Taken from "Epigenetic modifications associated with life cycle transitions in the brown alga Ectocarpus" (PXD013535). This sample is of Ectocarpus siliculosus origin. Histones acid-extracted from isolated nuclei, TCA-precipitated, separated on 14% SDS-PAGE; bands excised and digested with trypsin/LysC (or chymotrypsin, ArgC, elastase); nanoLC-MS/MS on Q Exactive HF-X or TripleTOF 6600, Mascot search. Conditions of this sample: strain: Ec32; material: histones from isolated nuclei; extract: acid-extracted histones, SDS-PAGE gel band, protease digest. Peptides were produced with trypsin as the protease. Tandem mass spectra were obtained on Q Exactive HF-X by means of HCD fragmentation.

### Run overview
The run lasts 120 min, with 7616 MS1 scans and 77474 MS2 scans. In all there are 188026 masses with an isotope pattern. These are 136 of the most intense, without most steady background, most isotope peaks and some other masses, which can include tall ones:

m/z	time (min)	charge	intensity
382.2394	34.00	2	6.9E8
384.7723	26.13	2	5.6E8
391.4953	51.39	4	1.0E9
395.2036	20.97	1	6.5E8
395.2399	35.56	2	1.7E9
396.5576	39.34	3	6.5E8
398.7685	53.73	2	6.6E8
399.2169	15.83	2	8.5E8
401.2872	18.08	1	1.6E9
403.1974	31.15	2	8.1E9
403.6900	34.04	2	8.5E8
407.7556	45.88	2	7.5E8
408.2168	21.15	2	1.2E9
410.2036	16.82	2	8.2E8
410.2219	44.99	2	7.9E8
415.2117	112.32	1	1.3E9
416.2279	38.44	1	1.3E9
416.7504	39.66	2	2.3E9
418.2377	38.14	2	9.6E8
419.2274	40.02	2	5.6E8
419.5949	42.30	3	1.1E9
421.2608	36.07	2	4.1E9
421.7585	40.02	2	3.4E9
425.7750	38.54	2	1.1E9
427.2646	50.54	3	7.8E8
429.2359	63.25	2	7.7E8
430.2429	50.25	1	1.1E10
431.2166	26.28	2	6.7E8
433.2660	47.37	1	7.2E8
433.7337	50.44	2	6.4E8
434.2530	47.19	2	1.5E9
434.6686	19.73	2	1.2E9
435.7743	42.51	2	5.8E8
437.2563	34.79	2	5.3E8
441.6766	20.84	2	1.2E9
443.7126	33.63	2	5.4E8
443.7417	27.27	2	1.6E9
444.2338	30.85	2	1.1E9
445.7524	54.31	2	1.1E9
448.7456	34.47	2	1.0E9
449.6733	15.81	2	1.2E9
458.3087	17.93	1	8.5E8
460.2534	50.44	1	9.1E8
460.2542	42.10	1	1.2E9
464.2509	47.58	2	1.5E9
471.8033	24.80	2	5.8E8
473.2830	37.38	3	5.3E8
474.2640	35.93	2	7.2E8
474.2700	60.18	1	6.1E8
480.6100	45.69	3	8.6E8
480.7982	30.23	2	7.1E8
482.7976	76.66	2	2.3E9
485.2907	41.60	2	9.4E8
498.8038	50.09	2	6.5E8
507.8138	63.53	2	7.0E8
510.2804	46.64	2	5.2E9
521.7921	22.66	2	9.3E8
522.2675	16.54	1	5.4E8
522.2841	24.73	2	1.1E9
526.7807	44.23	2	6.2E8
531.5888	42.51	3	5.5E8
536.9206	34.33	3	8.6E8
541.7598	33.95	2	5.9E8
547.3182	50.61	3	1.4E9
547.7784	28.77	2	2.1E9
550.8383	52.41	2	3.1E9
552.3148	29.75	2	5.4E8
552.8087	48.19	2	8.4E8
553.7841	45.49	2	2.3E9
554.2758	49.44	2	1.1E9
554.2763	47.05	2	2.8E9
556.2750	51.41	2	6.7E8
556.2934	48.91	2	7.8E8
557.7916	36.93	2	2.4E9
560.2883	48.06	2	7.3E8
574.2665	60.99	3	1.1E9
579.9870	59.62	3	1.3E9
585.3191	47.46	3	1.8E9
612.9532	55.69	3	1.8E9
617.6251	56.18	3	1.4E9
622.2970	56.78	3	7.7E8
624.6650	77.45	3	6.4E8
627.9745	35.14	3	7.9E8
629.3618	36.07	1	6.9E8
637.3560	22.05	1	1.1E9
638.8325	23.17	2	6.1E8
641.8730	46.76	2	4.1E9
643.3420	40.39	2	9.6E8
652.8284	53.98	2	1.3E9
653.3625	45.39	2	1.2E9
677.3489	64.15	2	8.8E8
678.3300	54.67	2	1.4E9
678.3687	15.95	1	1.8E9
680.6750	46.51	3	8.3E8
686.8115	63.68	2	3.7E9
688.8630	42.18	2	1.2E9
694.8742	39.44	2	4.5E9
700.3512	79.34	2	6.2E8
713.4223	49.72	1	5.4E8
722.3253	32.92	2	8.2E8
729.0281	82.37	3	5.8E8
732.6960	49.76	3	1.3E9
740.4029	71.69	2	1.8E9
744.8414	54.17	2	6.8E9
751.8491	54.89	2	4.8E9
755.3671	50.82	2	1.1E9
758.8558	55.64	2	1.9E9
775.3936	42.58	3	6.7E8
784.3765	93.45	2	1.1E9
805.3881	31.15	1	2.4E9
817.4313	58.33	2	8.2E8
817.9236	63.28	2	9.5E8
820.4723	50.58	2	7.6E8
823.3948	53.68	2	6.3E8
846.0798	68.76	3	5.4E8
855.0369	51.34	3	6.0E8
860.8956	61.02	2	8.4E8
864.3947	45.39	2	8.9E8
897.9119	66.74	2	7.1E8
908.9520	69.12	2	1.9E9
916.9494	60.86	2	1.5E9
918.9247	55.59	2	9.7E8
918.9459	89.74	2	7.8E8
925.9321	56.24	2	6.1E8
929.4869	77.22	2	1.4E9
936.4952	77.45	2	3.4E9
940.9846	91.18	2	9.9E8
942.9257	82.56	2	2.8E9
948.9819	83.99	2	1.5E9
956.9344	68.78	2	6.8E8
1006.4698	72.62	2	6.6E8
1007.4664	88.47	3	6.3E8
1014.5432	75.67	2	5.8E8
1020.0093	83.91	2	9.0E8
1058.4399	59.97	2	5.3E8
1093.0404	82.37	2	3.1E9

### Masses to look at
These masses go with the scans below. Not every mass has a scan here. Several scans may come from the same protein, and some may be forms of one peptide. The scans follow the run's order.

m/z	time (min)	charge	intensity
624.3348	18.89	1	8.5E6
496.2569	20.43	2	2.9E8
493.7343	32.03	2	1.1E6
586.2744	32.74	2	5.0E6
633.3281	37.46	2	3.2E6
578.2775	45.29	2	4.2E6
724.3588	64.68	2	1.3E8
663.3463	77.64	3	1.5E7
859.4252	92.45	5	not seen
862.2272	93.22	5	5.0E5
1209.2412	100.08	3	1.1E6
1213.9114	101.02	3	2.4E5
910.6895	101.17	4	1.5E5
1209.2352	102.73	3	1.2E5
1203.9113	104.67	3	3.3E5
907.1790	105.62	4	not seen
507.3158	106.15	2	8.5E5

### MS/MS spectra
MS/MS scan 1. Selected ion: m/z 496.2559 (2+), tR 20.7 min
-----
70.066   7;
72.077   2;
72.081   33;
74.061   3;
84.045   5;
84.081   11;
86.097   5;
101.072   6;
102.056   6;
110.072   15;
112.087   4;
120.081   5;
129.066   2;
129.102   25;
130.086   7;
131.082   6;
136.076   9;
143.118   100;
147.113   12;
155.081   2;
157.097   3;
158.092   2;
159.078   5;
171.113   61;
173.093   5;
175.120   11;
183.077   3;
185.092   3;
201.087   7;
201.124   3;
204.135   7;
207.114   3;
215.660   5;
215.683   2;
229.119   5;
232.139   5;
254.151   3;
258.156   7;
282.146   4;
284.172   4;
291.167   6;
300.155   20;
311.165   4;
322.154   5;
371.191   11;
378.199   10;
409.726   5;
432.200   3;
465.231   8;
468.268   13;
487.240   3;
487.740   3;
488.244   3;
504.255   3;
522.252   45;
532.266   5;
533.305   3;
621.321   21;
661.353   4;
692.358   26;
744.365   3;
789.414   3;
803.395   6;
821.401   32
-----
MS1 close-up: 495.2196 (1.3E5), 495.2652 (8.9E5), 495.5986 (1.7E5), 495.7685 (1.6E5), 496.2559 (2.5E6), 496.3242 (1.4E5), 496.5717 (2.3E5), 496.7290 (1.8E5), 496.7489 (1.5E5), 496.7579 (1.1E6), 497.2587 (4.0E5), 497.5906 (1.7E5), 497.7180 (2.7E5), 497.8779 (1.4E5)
Top hit: AVEAVGSSSGK
Estimated confidence: 99%
From: Peptidyl-prolyl cis-trans isomerase (Esi_0014_0052, D8LET8)
Ion assignments: 143.12 [a2], 171.11 [b2], 522.25 [y6], 72.08 [immonium V], 821.40 [y9], 692.36 [y8], 129.10 [y1-H2O], 621.32 [y7], 300.16 [b3], 147.11 [y1], 371.19 [b4], 84.08 [immonium K-NH3], 378.20 [y4], 465.23 [y5], 201.09 [internal EA], 130.09 [y1-NH3], 204.14 [y2], 291.17 [y3], 803.40 [y9-H2O], 102.06 [immonium E], 84.05 [immonium E-H2O], 229.12 [internal VE], 173.09 [internal EA-CO], 282.15 [b3-H2O], 311.17 [y7(2+)], 488.24 [precursor-NH3(2+) 13C], 487.74 [precursor-NH3(2+)], 157.10 [internal VG], 201.12 [internal VE-CO], 183.08 [internal EA-H2O]

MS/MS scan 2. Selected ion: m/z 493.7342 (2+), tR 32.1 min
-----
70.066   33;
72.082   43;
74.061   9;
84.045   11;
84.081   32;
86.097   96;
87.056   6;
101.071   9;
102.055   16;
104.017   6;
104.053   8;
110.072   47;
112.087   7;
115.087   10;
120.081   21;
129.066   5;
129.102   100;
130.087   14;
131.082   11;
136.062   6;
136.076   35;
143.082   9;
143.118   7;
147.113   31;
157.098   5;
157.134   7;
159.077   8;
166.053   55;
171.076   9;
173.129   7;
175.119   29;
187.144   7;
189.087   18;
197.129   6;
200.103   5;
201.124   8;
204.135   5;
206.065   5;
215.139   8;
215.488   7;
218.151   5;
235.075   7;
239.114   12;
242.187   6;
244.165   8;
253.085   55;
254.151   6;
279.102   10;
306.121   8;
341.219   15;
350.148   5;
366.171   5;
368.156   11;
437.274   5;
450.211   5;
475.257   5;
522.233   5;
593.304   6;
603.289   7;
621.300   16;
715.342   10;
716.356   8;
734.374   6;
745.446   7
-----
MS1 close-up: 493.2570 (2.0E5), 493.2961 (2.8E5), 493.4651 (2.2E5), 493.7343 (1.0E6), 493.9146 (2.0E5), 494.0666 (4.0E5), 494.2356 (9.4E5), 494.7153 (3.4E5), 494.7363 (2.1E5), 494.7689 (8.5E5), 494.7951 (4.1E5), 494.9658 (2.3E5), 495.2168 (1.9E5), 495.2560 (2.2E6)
Top hit: HTEPGVLSM(ox)
Estimated confidence: 99%
From: Peptidyl-prolyl cis-trans isomerase (Esi_0014_0052, D8LET8)
Ion assignments: 129.10 [internal GV-CO], 86.10 [immonium L/I], 253.09 [y2], 166.05 [y1], 110.07 [immonium H], 72.08 [immonium V], 70.07 [immonium P], 189.09 [y2-CH4SO], 102.06 [immonium E], 621.30 [b6], 239.11 [b2], 84.05 [immonium E-H2O], 368.16 [b3], 74.06 [immonium T], 104.05 [immonium M], 201.12 [internal LS], 603.29 [b6-H2O], 173.13 [internal LS-CO], 235.08 [y2-H2O], 593.30 [a6], 254.15 [internal PGV], 366.17 [y3], 350.15 [b3-H2O], 157.10 [internal GV], 522.23 [b5]

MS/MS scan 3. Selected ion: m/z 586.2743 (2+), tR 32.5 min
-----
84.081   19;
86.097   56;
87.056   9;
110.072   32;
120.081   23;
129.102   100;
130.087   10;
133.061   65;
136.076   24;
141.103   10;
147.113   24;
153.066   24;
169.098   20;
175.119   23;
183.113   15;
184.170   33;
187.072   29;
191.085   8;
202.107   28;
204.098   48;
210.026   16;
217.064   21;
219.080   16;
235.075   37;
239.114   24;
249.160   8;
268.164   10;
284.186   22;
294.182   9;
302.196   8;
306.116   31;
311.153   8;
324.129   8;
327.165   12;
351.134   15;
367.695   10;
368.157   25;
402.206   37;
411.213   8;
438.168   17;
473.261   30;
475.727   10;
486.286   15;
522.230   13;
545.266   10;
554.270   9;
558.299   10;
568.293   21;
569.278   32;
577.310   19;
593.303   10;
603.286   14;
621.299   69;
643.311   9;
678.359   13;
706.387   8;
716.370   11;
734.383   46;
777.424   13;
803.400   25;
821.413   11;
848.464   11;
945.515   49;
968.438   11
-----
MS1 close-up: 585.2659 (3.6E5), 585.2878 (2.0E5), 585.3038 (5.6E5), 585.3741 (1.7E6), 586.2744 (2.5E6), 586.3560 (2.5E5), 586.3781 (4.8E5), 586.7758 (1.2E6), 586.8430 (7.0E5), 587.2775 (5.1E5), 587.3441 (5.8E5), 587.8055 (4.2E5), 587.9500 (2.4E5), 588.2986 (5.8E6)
Compared with scan 2, the neutral mass is about 185.08 Da heavier. Recurring here: scan 2's b2, b3, b5 and b6. Moved by the same mass: scan 2's y1 to 351.13 (y3 here), y2 to 438.17 (y4 here).
Top hit: HTEPGVLSM(ox)AN
Estimated confidence: 99%
From: Peptidyl-prolyl cis-trans isomerase (Esi_0014_0052, D8LET8)
Ion assignments: 621.30 [b6], 133.06 [y1], 86.10 [immonium L/I], 204.10 [y2], 734.38 [b7], 235.08 [internal SM(ox)], 402.21 [b8-H2O(2+)], 110.07 [immonium H], 187.07 [y2-NH3], 803.40 [b8-H2O], 368.16 [b3], 239.11 [b2], 217.06 [internal SM(ox)-H2O], 438.17 [y4], 219.08 [internal M(ox)A], 351.13 [y3], 603.29 [b6-H2O], 522.23 [b5], 716.37 [b7-H2O], 821.41 [b8], 593.30 [a6], 475.73 [b9-H2O(2+)], 367.70 [b7(2+)], 87.06 [immonium N], 706.39 [a7], 411.21 [b8(2+)], 191.09 [internal M(ox)A-CO], 311.15 [b6(2+)]

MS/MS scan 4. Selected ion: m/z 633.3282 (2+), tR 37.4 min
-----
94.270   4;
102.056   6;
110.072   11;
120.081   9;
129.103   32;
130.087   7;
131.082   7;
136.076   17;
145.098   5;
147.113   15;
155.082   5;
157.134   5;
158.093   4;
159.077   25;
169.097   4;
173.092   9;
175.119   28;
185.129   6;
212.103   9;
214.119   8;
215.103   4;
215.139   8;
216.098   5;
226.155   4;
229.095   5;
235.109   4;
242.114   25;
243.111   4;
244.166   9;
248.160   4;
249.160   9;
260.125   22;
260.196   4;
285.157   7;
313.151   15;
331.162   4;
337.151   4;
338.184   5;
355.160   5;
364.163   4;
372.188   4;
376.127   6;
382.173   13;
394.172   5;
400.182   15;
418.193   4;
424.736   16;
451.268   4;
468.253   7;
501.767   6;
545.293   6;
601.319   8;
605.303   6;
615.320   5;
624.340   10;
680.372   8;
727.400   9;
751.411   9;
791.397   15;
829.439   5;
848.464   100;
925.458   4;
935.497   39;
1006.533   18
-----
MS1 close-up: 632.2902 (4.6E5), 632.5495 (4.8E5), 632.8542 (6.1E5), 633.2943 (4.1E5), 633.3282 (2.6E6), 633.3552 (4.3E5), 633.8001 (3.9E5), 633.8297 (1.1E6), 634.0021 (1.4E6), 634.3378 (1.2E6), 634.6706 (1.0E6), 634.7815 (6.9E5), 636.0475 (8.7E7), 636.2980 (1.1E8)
Top hit: TGTASPATQLYR
Estimated confidence: 99%
From: NADH dehydrogenase (Ubiquinone) (NDA, D7FPR2)
Ion assignments: 848.46 [y7], 935.50 [y8], 175.12 [y1], 242.11 [b3-H2O], 159.08 [b2], 260.13 [b3], 1006.53 [y9], 136.08 [immonium Y], 424.74 [y7(2+)], 313.15 [b4-H2O], 400.18 [b5-H2O], 751.41 [y6], 173.09 [internal TA], 680.37 [y5], 468.25 [y8(2+)], 131.08 [a2], 545.29 [y10-H2O(2+)], 155.08 [internal TA-H2O], 145.10 [internal TA-CO], 338.18 [y2], 158.09 [y1-NH3], 169.10 [internal PA], 451.27 [y3], 418.19 [b5], 331.16 [b4]

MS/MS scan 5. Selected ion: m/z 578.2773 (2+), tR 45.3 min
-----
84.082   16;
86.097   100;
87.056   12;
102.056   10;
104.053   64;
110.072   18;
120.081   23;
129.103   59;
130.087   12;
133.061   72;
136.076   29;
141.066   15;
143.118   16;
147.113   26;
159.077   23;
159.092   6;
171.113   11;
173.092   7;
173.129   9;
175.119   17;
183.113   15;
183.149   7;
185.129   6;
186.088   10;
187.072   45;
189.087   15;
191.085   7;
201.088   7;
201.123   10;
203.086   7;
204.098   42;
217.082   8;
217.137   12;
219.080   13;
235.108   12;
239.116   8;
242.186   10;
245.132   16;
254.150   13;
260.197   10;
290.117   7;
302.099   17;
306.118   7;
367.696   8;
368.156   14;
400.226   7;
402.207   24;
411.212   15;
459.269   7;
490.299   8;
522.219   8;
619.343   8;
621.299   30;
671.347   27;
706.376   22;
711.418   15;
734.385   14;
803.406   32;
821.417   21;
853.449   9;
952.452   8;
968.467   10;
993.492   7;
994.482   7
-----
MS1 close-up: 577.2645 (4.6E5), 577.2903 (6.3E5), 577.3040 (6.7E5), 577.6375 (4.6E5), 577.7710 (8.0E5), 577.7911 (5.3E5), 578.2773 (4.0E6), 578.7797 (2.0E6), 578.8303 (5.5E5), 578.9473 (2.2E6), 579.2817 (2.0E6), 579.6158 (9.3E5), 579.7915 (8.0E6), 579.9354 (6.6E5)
Compared with scan 3, the neutral mass is about 15.99 Da lighter. Shared peaks include scan 3's b3, b6, b7, b7(2+), b8, b8(2+), y1 and y2.
Top hit: HTEPGVLSMAN
Estimated confidence: 99%
From: Peptidyl-prolyl cis-trans isomerase (Esi_0014_0052, D8LET8)
Ion assignments: 86.10 [immonium L/I], 133.06 [y1], 104.05 [immonium M], 187.07 [y2-NH3], 204.10 [y2], 803.41 [b8-H2O], 621.30 [b6], 402.21 [b8-H2O(2+)], 821.42 [b8], 110.07 [immonium H], 411.21 [b8(2+)], 183.11 [internal LS-H2O], 734.39 [b7], 368.16 [b3], 219.08 [internal SM], 254.15 [internal PGV], 87.06 [immonium N], 201.12 [internal LS], 186.09 [y2-H2O], 102.06 [immonium E], 173.13 [internal LS-CO], 952.45 [b9], 367.70 [b7(2+)], 239.12 [b2], 290.12 [internal SMA], 203.09 [internal MA], 191.09 [internal SM-CO]

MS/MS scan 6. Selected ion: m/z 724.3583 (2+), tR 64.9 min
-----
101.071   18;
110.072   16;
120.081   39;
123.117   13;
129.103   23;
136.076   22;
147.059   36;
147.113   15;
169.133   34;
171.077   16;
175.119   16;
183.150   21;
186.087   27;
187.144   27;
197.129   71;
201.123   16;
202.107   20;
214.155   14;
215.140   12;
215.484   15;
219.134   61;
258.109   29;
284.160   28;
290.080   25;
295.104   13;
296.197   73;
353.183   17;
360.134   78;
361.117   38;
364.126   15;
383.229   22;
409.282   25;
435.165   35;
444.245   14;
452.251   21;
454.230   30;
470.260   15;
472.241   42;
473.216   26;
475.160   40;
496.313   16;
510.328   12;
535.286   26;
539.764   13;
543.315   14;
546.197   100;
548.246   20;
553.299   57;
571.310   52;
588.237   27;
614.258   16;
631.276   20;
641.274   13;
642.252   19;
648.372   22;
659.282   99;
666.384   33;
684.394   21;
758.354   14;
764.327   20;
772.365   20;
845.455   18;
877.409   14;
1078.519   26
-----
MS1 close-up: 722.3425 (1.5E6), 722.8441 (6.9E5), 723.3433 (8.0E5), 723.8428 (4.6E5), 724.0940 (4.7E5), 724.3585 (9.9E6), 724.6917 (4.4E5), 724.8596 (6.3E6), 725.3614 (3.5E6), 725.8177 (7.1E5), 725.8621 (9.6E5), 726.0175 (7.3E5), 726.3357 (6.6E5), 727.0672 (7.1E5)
Top hit: TSSPVVIADC(pam)GQIS
Estimated confidence: 35%
From: Peptidyl-prolyl cis-trans isomerase (Esi_0014_0052, D8LET8), if the peptide is right
Ion assignments: 360.13 [internal C(pam)GQ], 296.20 [internal PVV], 219.13 [y2], 553.30 [b6-H2O], 571.31 [b6], 472.24 [b5], 475.16 [internal DC(pam)GQ], 361.12 [internal ADC(pam)], 666.38 [b7-H2O], 454.23 [b5-H2O], 258.11 [b3-H2O], 284.16 [internal SPV], 473.22 [internal C(pam)GQI], 409.28 [internal PVVI], 383.23 [internal SPVV], 684.39 [b7], 764.33 [y7], 101.07 [immonium Q], 171.08 [b2-H2O], 201.12 [y2-H2O], 543.32 [a6], 444.25 [a5], 877.41 [y8]

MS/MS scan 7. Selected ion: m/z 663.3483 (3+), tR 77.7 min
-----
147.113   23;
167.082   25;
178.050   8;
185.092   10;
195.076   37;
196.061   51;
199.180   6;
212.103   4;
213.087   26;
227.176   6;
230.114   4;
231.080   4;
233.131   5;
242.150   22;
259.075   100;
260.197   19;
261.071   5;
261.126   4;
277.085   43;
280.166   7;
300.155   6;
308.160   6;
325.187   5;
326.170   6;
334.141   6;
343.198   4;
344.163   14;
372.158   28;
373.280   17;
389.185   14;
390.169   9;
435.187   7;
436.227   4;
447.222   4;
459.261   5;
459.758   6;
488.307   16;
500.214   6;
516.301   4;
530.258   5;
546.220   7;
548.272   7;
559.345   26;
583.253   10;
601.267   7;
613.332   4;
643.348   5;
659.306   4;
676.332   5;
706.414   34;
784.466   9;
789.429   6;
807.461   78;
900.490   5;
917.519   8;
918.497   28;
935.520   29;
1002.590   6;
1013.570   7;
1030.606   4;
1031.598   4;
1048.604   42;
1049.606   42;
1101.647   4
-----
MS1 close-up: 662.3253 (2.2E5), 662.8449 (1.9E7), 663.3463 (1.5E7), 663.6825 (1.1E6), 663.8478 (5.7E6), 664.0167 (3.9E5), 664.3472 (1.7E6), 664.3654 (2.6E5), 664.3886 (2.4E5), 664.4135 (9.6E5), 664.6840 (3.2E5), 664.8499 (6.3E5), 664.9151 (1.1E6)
Top hit: not identified
A peptide near this m/z would explain some peaks: EM(ox)LQTFADLLK, 2+, precursor 662.84. Ions: 147.11 [y1], 260.20 [y2], 277.09 [b2], 373.28 [y3], 390.17 [b3], 488.31 [y4], 559.35 [y5], 706.41 [y6], 807.46 [y7], 935.52 [y8], 1048.60 [y9]

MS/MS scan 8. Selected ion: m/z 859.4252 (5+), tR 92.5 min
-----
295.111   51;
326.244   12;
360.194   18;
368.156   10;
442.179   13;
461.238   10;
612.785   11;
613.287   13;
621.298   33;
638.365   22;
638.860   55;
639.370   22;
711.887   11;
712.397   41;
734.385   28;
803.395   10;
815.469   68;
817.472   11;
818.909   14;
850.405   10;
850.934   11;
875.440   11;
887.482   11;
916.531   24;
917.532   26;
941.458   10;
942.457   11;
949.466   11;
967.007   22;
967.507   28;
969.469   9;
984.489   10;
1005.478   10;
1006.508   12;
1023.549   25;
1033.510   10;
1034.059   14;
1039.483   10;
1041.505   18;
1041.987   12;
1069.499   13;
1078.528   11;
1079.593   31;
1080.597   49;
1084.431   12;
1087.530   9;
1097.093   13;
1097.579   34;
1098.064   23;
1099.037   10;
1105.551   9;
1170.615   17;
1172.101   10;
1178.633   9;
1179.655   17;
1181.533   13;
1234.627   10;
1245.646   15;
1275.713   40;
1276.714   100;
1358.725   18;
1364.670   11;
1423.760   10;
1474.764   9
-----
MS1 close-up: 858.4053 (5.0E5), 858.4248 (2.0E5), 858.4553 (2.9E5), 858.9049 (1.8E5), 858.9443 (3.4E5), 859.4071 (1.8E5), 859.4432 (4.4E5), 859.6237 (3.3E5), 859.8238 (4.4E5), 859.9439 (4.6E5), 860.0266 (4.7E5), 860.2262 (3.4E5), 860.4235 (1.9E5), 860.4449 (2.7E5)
Compared with scan 3, the neutral mass is about 3121.56 Da heavier. Recurring here: that scan's b3, b6 and b7.
Top hit: HTEPGVLSM(ox)ANAGANTNGSQFFLC(cam)TVVTSWLDGKHVVFGK
Estimated confidence: 90%
From: Peptidyl-prolyl cis-trans isomerase (Esi_0014_0052, D8LET8)
Ion assignments: 621.30 [b6], 967.51 [y17(2+) 13C], 734.39 [b7], 1023.55 [y18(2+)], 967.01 [y17(2+)], 1170.62 [y20(2+)], 613.29 [b12(2+) 13C], 1097.09 [y19(2+)], 1041.99 [b21-H2O(2+)], 612.79 [b12(2+)], 368.16 [b3], 1234.63 [y21(2+)], 1039.48 [b10], 803.40 [b8-H2O]
Likely co-fragmented peptide: MYFPVYTPLAYVPR, 2+, precursor 858.94. Ions: 295.11 [b2], 442.18 [b3], 916.53 [y8], 1079.59 [y9], 1275.71 [y11]

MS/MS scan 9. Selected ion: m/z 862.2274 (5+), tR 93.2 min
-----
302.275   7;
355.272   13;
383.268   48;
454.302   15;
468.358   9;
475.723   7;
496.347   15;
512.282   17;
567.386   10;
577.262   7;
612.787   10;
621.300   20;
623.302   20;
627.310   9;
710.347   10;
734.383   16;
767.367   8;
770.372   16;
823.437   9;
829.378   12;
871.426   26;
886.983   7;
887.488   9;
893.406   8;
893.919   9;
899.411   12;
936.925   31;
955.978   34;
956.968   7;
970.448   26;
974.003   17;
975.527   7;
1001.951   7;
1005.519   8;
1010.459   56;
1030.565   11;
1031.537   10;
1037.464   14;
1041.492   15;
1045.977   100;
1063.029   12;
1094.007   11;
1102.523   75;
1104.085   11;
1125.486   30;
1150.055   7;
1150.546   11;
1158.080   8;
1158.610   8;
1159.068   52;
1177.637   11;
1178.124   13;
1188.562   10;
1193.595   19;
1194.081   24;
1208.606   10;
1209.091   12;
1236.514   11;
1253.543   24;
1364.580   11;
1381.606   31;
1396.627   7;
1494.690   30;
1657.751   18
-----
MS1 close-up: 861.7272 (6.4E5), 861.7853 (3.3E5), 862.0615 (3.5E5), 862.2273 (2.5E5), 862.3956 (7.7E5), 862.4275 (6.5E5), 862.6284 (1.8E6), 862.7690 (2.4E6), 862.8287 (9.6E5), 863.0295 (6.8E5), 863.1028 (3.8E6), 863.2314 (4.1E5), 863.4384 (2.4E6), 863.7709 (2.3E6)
Top hit: unknown

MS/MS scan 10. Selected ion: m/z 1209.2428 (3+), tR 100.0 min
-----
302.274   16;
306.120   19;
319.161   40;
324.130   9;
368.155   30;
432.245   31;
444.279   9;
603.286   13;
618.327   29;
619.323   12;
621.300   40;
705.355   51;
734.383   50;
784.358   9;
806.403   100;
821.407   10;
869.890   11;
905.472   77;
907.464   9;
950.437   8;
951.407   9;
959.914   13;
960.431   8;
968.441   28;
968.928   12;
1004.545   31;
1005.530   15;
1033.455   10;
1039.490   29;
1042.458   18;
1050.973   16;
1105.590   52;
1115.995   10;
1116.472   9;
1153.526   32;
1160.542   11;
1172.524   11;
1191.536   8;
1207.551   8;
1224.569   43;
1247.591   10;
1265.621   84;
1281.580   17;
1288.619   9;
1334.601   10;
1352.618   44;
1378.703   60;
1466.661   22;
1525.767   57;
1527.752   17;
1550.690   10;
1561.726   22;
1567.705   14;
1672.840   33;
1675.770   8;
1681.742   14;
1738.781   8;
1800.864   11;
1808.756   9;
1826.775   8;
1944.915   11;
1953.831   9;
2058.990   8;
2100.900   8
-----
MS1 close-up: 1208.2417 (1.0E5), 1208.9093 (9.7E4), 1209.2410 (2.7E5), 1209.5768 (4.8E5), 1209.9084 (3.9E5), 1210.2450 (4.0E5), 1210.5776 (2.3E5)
Against scan 8, this peptide measures about 667.38 Da lighter. Shared peaks include scan 8's b3, b6, b7 and b10.
Top hit: HTEPGVLSM(ox)ANAGANTNGSQFFLC(cam)TVVTSWLDGK
Estimated confidence: 99%
From: Peptidyl-prolyl cis-trans isomerase (Esi_0014_0052, D8LET8)
Ion assignments: 806.40 [y7], 1265.62 [y11], 905.47 [y8], 1378.70 [y12], 1525.77 [y13], 1105.59 [y10], 705.36 [y6], 734.38 [b7], 1352.62 [b14], 1224.57 [b12], 621.30 [b6], 319.16 [y3], 1672.84 [y14], 1153.53 [b11], 432.25 [y4], 1004.55 [y9], 368.16 [b3], 1039.49 [b10], 618.33 [y5], 968.44 [b9], 1466.66 [b15], 1042.46 [b21-NH3(2+)], 1281.58 [b13], 1050.97 [b21(2+)], 1567.71 [b16], 1681.74 [b17], 603.29 [b6-H2O], 968.93 [b20-NH3(2+)], 1944.92 [y17], 869.89 [b18(2+)], 1172.52 [b23-NH3(2+)], 1800.86 [y15], 1116.00 [b22-NH3(2+)], 821.41 [b8], 1550.69 [b16-NH3], 1334.60 [b14-H2O], 1247.59 [y11-H2O], 784.36 [b16(2+)], 1288.62 [b14-CH4SO], 1808.76 [b19-NH3], 1738.78 [b18], 1207.55 [b12-NH3], 2058.99 [y18], 950.44 [b9-H2O], 2100.90 [b21]

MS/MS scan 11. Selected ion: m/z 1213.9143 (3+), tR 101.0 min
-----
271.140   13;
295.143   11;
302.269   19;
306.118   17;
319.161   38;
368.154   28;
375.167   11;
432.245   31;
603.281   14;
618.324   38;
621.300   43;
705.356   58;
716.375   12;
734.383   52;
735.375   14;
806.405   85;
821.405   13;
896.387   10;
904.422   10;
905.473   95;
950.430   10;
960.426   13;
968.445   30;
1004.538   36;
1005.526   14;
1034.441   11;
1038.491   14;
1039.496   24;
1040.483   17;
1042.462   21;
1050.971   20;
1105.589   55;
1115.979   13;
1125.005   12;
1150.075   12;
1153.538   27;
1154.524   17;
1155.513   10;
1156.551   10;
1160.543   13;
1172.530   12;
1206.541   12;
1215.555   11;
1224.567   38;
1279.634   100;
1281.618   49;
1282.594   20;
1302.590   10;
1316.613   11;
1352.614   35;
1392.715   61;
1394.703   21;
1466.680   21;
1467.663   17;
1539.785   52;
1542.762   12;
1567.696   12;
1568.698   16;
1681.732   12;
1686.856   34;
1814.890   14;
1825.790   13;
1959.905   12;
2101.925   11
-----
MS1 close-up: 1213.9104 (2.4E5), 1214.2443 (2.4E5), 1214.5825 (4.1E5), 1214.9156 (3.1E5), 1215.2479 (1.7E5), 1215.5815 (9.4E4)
Compared with scan 10, the neutral mass is about 14.01 Da heavier. Recurring here: scan 10's y3, y4, y5, y6, y7, y8, y9 and y10. Moved by the same mass: that scan's y11 to 1279.63, y12 to 1392.72, y13 to 1539.79, y14 to 1686.86.
Top hit: HTEPGVLSM(ox)ANAGANTNGSQFFLC(pam)TVVTSWLDGK
Estimated confidence: 90%
From: Peptidyl-prolyl cis-trans isomerase (Esi_0014_0052, D8LET8)
Ion assignments: 1279.63 [y11], 905.47 [y8], 806.41 [y7], 1392.72 [y12], 705.36 [y6], 1105.59 [y10], 734.38 [b7], 1539.79 [y13], 621.30 [b6], 319.16 [y3], 618.32 [y5], 1224.57 [b12], 1004.54 [y9], 1352.61 [b14], 1686.86 [y14], 432.25 [y4], 968.45 [b9], 368.15 [b3], 1153.54 [b11], 1039.50 [b10], 1042.46 [b21-NH3(2+)], 1466.68 [b15], 1050.97 [b21(2+)], 603.28 [b6-H2O], 821.41 [b8], 1172.53 [b23-NH3(2+)], 716.38 [b7-H2O], 375.17 [internal C(pam)TV], 295.14 [internal FF], 950.43 [b9-H2O]

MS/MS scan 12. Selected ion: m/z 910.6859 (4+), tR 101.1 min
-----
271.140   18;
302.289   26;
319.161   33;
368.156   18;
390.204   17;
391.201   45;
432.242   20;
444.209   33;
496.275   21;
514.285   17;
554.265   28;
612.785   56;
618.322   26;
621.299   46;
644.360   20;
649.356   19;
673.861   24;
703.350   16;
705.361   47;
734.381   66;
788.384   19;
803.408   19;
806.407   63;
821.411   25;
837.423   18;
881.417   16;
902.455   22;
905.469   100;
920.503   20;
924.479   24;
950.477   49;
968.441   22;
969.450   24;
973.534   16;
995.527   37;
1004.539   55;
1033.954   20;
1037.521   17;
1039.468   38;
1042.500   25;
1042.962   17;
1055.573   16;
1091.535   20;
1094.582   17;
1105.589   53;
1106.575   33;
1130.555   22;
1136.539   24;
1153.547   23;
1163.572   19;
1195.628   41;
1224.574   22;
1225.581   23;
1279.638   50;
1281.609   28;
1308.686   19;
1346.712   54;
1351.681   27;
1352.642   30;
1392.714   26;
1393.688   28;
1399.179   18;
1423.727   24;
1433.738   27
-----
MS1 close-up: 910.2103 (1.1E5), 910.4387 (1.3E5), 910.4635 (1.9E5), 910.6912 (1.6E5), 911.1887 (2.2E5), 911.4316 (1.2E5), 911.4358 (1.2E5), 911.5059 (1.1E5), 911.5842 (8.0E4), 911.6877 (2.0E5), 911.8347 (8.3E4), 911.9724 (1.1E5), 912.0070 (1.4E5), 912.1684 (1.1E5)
Top hit: no reliable match

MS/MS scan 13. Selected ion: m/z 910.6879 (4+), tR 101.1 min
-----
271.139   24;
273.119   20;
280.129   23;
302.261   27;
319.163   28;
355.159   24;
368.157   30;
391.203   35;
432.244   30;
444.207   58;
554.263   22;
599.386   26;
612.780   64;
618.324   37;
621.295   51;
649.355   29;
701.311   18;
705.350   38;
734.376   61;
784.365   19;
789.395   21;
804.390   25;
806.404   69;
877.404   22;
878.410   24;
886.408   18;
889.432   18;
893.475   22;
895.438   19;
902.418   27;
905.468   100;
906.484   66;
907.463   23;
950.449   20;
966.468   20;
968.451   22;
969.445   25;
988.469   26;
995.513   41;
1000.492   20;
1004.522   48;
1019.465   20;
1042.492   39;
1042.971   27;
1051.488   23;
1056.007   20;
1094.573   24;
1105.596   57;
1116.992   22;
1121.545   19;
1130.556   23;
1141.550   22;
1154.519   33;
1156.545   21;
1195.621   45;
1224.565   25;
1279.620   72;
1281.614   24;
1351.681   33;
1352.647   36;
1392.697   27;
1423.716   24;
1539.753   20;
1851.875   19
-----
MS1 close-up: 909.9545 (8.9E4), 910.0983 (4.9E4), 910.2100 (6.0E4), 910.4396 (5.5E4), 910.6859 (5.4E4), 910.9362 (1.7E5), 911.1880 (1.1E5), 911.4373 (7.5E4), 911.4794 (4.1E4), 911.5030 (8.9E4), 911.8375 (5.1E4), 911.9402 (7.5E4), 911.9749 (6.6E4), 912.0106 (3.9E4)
Top hit: no peptide assigned

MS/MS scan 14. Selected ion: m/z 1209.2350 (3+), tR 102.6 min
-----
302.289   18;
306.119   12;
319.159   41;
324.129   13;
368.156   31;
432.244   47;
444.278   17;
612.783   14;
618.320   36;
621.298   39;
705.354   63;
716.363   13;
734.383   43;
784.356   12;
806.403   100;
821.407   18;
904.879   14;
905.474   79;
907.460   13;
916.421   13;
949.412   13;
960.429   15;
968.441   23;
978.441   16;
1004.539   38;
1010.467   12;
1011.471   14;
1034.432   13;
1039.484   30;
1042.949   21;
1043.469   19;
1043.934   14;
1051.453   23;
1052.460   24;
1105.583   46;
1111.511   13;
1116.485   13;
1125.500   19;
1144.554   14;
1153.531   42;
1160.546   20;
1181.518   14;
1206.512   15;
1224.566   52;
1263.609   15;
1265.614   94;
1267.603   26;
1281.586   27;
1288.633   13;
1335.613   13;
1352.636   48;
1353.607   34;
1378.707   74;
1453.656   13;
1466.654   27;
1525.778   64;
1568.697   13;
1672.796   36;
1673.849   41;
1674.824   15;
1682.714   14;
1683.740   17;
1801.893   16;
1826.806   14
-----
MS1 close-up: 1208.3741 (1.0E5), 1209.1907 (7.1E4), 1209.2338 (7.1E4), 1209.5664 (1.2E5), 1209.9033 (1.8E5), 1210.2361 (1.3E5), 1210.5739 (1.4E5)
The same precursor as scan 10, but 3 min later. Shared peaks include scan 10's y6, y7, y8, y9, y10, y11, y12 and y13.
Top hit: HTEPGVLSM(ox)ANAGANTNGSQFFLC(cam)TVVTSWLDGK
Estimated confidence: 99%
From: Peptidyl-prolyl cis-trans isomerase (Esi_0014_0052, D8LET8)
Ion assignments: 806.40 [y7], 1265.61 [y11], 905.47 [y8], 1378.71 [y12], 1525.78 [y13], 705.35 [y6], 1224.57 [b12], 1352.64 [b14], 432.24 [y4], 1105.58 [y10], 734.38 [b7], 1153.53 [b11], 319.16 [y3], 621.30 [b6], 1004.54 [y9], 618.32 [y5], 368.16 [b3], 1039.48 [b10], 1466.65 [b15], 1281.59 [b13], 968.44 [b9], 821.41 [b8], 612.78 [b12(2+)], 904.88 [b19-NH3(2+)], 1335.61 [b14-NH3], 716.36 [b7-H2O], 784.36 [b16(2+)]

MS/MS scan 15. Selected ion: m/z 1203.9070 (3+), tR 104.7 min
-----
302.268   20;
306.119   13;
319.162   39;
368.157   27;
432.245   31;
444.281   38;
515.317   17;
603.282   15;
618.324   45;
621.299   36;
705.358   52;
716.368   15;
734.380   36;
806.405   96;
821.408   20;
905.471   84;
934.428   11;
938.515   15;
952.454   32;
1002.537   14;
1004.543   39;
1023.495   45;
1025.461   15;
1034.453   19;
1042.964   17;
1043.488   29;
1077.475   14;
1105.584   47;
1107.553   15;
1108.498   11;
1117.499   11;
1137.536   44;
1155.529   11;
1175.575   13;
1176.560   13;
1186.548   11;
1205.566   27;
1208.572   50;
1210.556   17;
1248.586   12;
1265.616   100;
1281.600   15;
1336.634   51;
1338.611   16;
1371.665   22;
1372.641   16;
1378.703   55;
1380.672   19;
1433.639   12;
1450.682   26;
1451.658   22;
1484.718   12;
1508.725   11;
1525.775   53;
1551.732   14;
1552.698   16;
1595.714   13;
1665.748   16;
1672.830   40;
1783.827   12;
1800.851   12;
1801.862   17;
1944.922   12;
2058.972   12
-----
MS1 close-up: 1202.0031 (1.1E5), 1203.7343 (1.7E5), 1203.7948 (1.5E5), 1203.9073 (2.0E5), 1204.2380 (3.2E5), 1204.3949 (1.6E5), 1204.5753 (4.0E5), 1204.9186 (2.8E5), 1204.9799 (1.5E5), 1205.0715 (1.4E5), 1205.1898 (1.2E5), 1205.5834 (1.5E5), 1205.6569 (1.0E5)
Compared with scan 14, this peptide measures about 15.98 Da lighter. The peaks in common include scan 14's y5, y6, y7, y8, y9, y10, y12 and y13. Moved by the same mass: scan 14's b9 to 952.45, b10 to 1023.50, b11 to 1137.54, b12 to 1208.57, b14 to 1336.63.
Top hit: HTEPGVLSMANAGANTNGSQFFLC(cam)TVVTSWLDGK
Estimated confidence: 99%
From: Peptidyl-prolyl cis-trans isomerase (Esi_0014_0052, D8LET8)
Ion assignments: 806.41 [y7], 905.47 [y8], 1378.70 [y12], 1525.78 [y13], 705.36 [y6], 1336.63 [b14], 1208.57 [b12], 1105.58 [y10], 1023.50 [b10], 618.32 [y5], 1137.54 [b11], 1672.83 [y14], 319.16 [y3], 1004.54 [y9], 734.38 [b7], 621.30 [b6], 952.45 [b9], 432.25 [y4], 368.16 [b3], 1450.68 [b15], 821.41 [b8], 1034.45 [b21-NH3(2+)], 1042.96 [b21(2+)], 1665.75 [b17], 603.28 [b6-H2O], 716.37 [b7-H2O], 1551.73 [b16], 1248.59 [b13-NH3], 2058.97 [y18], 1433.64 [b15-NH3], 1508.73 [y13-NH3]

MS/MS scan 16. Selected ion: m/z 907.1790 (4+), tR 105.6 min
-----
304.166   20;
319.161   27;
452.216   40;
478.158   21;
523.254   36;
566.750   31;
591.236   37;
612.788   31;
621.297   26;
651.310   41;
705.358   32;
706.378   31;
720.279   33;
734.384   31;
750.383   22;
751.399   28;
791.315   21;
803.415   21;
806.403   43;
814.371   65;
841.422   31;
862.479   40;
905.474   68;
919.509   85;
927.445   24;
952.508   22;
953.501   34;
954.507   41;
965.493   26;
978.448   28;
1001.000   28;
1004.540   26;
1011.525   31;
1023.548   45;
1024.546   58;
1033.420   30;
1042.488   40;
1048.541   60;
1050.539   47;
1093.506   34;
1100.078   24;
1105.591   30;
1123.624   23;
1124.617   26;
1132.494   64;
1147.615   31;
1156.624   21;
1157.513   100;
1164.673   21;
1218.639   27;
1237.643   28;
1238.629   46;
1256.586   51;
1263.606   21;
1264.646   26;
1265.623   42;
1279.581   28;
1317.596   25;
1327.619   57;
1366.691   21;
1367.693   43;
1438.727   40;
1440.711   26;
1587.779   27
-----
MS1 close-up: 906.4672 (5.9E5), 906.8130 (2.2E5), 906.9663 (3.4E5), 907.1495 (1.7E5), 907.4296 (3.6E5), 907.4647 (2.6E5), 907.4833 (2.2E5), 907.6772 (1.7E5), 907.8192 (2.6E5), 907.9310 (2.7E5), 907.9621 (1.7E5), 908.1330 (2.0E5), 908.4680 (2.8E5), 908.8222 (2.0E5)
Same neutral mass as scan 14, at another charge, but 3 min later. Recurring here: that scan's b12(2+), y3, y6, y7, y8, y9, y10 and y11.
Top hit: HTEPGVLSM(ox)ANAGANTNGSQFFLC(cam)TVVTSWLDGK
Estimated confidence: 90%
From: Peptidyl-prolyl cis-trans isomerase (Esi_0014_0052, D8LET8)
Ion assignments: 905.47 [y8], 806.40 [y7], 1265.62 [y11], 705.36 [y6], 734.38 [b7], 612.79 [b12(2+)], 1105.59 [y10], 319.16 [y3], 1004.54 [y9], 621.30 [b6]
Likely co-fragmented peptide: DSM(ox)QLEAQNVFLAVDDLYQASM(ox)AK, 3+, precursor 907.09. Ions: 452.22 [y4], 478.16 [b4], 523.25 [y5], 651.31 [y6], 814.37 [y7], 1033.42 [b9], 1042.49 [y9], 1132.49 [b10], 1157.51 [y10], 1256.59 [y11], 1327.62 [y12], 1440.71 [y13], 1587.78 [y14]

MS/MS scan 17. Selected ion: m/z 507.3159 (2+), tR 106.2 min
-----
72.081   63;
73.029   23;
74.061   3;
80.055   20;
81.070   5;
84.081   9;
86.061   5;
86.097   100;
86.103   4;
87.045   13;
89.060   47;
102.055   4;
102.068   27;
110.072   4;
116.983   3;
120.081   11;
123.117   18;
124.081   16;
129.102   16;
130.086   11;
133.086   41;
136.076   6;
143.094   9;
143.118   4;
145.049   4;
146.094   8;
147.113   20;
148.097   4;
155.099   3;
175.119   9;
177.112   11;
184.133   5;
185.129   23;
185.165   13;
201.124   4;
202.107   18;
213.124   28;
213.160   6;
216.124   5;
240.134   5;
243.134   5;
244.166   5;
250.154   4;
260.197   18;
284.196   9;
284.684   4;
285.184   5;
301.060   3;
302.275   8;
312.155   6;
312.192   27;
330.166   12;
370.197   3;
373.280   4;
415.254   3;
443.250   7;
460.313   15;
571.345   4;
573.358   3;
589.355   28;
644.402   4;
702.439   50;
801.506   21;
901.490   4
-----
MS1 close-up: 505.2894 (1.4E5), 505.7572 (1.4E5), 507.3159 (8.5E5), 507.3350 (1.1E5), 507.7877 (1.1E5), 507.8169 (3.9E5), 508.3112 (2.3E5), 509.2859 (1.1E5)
Top hit: SLELPITLK
Estimated confidence: 60%
From: Hydrocephalus-inducing protein, Hydin-like protein (Esi_0139_0002, D7FJY6), if the peptide is right
Ion assignments: 86.10 [immonium L/I], 312.19 [internal PIT], 147.11 [y1], 260.20 [y2], 129.10 [y1-H2O], 330.17 [b3], 130.09 [y1-NH3], 84.08 [immonium K-NH3], 443.25 [b4], 312.16 [b3-H2O], 102.06 [immonium E], 201.12 [b2], 415.25 [a4], 74.06 [immonium T]

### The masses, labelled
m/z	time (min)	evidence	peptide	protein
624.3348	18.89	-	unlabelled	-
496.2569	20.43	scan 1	AVEAVGSSSGK	Peptidyl-prolyl cis-trans isomerase (D8LET8)
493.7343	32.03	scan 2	HTEPGVLSM(ox)	Peptidyl-prolyl cis-trans isomerase (D8LET8)
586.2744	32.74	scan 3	HTEPGVLSM(ox)AN	Peptidyl-prolyl cis-trans isomerase (D8LET8)
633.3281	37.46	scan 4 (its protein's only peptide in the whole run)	TGTASPATQLYR	NDA (rests on one peptide)
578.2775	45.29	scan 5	HTEPGVLSMAN	Peptidyl-prolyl cis-trans isomerase (D8LET8)
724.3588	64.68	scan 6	TSSPVVIADC(pam)GQIS (only a guess)	Peptidyl-prolyl cis-trans isomerase (D8LET8), if the peptide is right
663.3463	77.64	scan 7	unlabelled	-
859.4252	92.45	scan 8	HTEPGVLSM(ox)ANAGANTNGSQFFLC(cam)TVVTSWLDGKHVVFGK	Peptidyl-prolyl cis-trans isomerase (D8LET8)
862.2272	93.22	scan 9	unlabelled	-
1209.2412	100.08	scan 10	HTEPGVLSM(ox)ANAGANTNGSQFFLC(cam)TVVTSWLDGK	Peptidyl-prolyl cis-trans isomerase (D8LET8)
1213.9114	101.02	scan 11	HTEPGVLSM(ox)ANAGANTNGSQFFLC(pam)TVVTSWLDGK	Peptidyl-prolyl cis-trans isomerase (D8LET8)
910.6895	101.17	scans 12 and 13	unlabelled	-
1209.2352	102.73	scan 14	HTEPGVLSM(ox)ANAGANTNGSQFFLC(cam)TVVTSWLDGK	Peptidyl-prolyl cis-trans isomerase (D8LET8)
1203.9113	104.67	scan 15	HTEPGVLSMANAGANTNGSQFFLC(cam)TVVTSWLDGK	Peptidyl-prolyl cis-trans isomerase (D8LET8)
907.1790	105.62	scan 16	HTEPGVLSM(ox)ANAGANTNGSQFFLC(cam)TVVTSWLDGK	Peptidyl-prolyl cis-trans isomerase (D8LET8)
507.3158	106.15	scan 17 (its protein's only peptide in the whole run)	SLELPITLK (uncertain)	Hydrocephalus-inducing protein, Hydin-like protein (D7FJY6), if the peptide is right (rests on one peptide)

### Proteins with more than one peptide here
- Scans 1, 2, 3, 5, 8, 10, 11, 14, 15 and 16: 5 peptides of Peptidyl-prolyl cis-trans isomerase (Esi_0014_0052, D8LET8). These scans cover residues 99-138 and 148-158 of its 172 residues. Scan 6 may belong here too.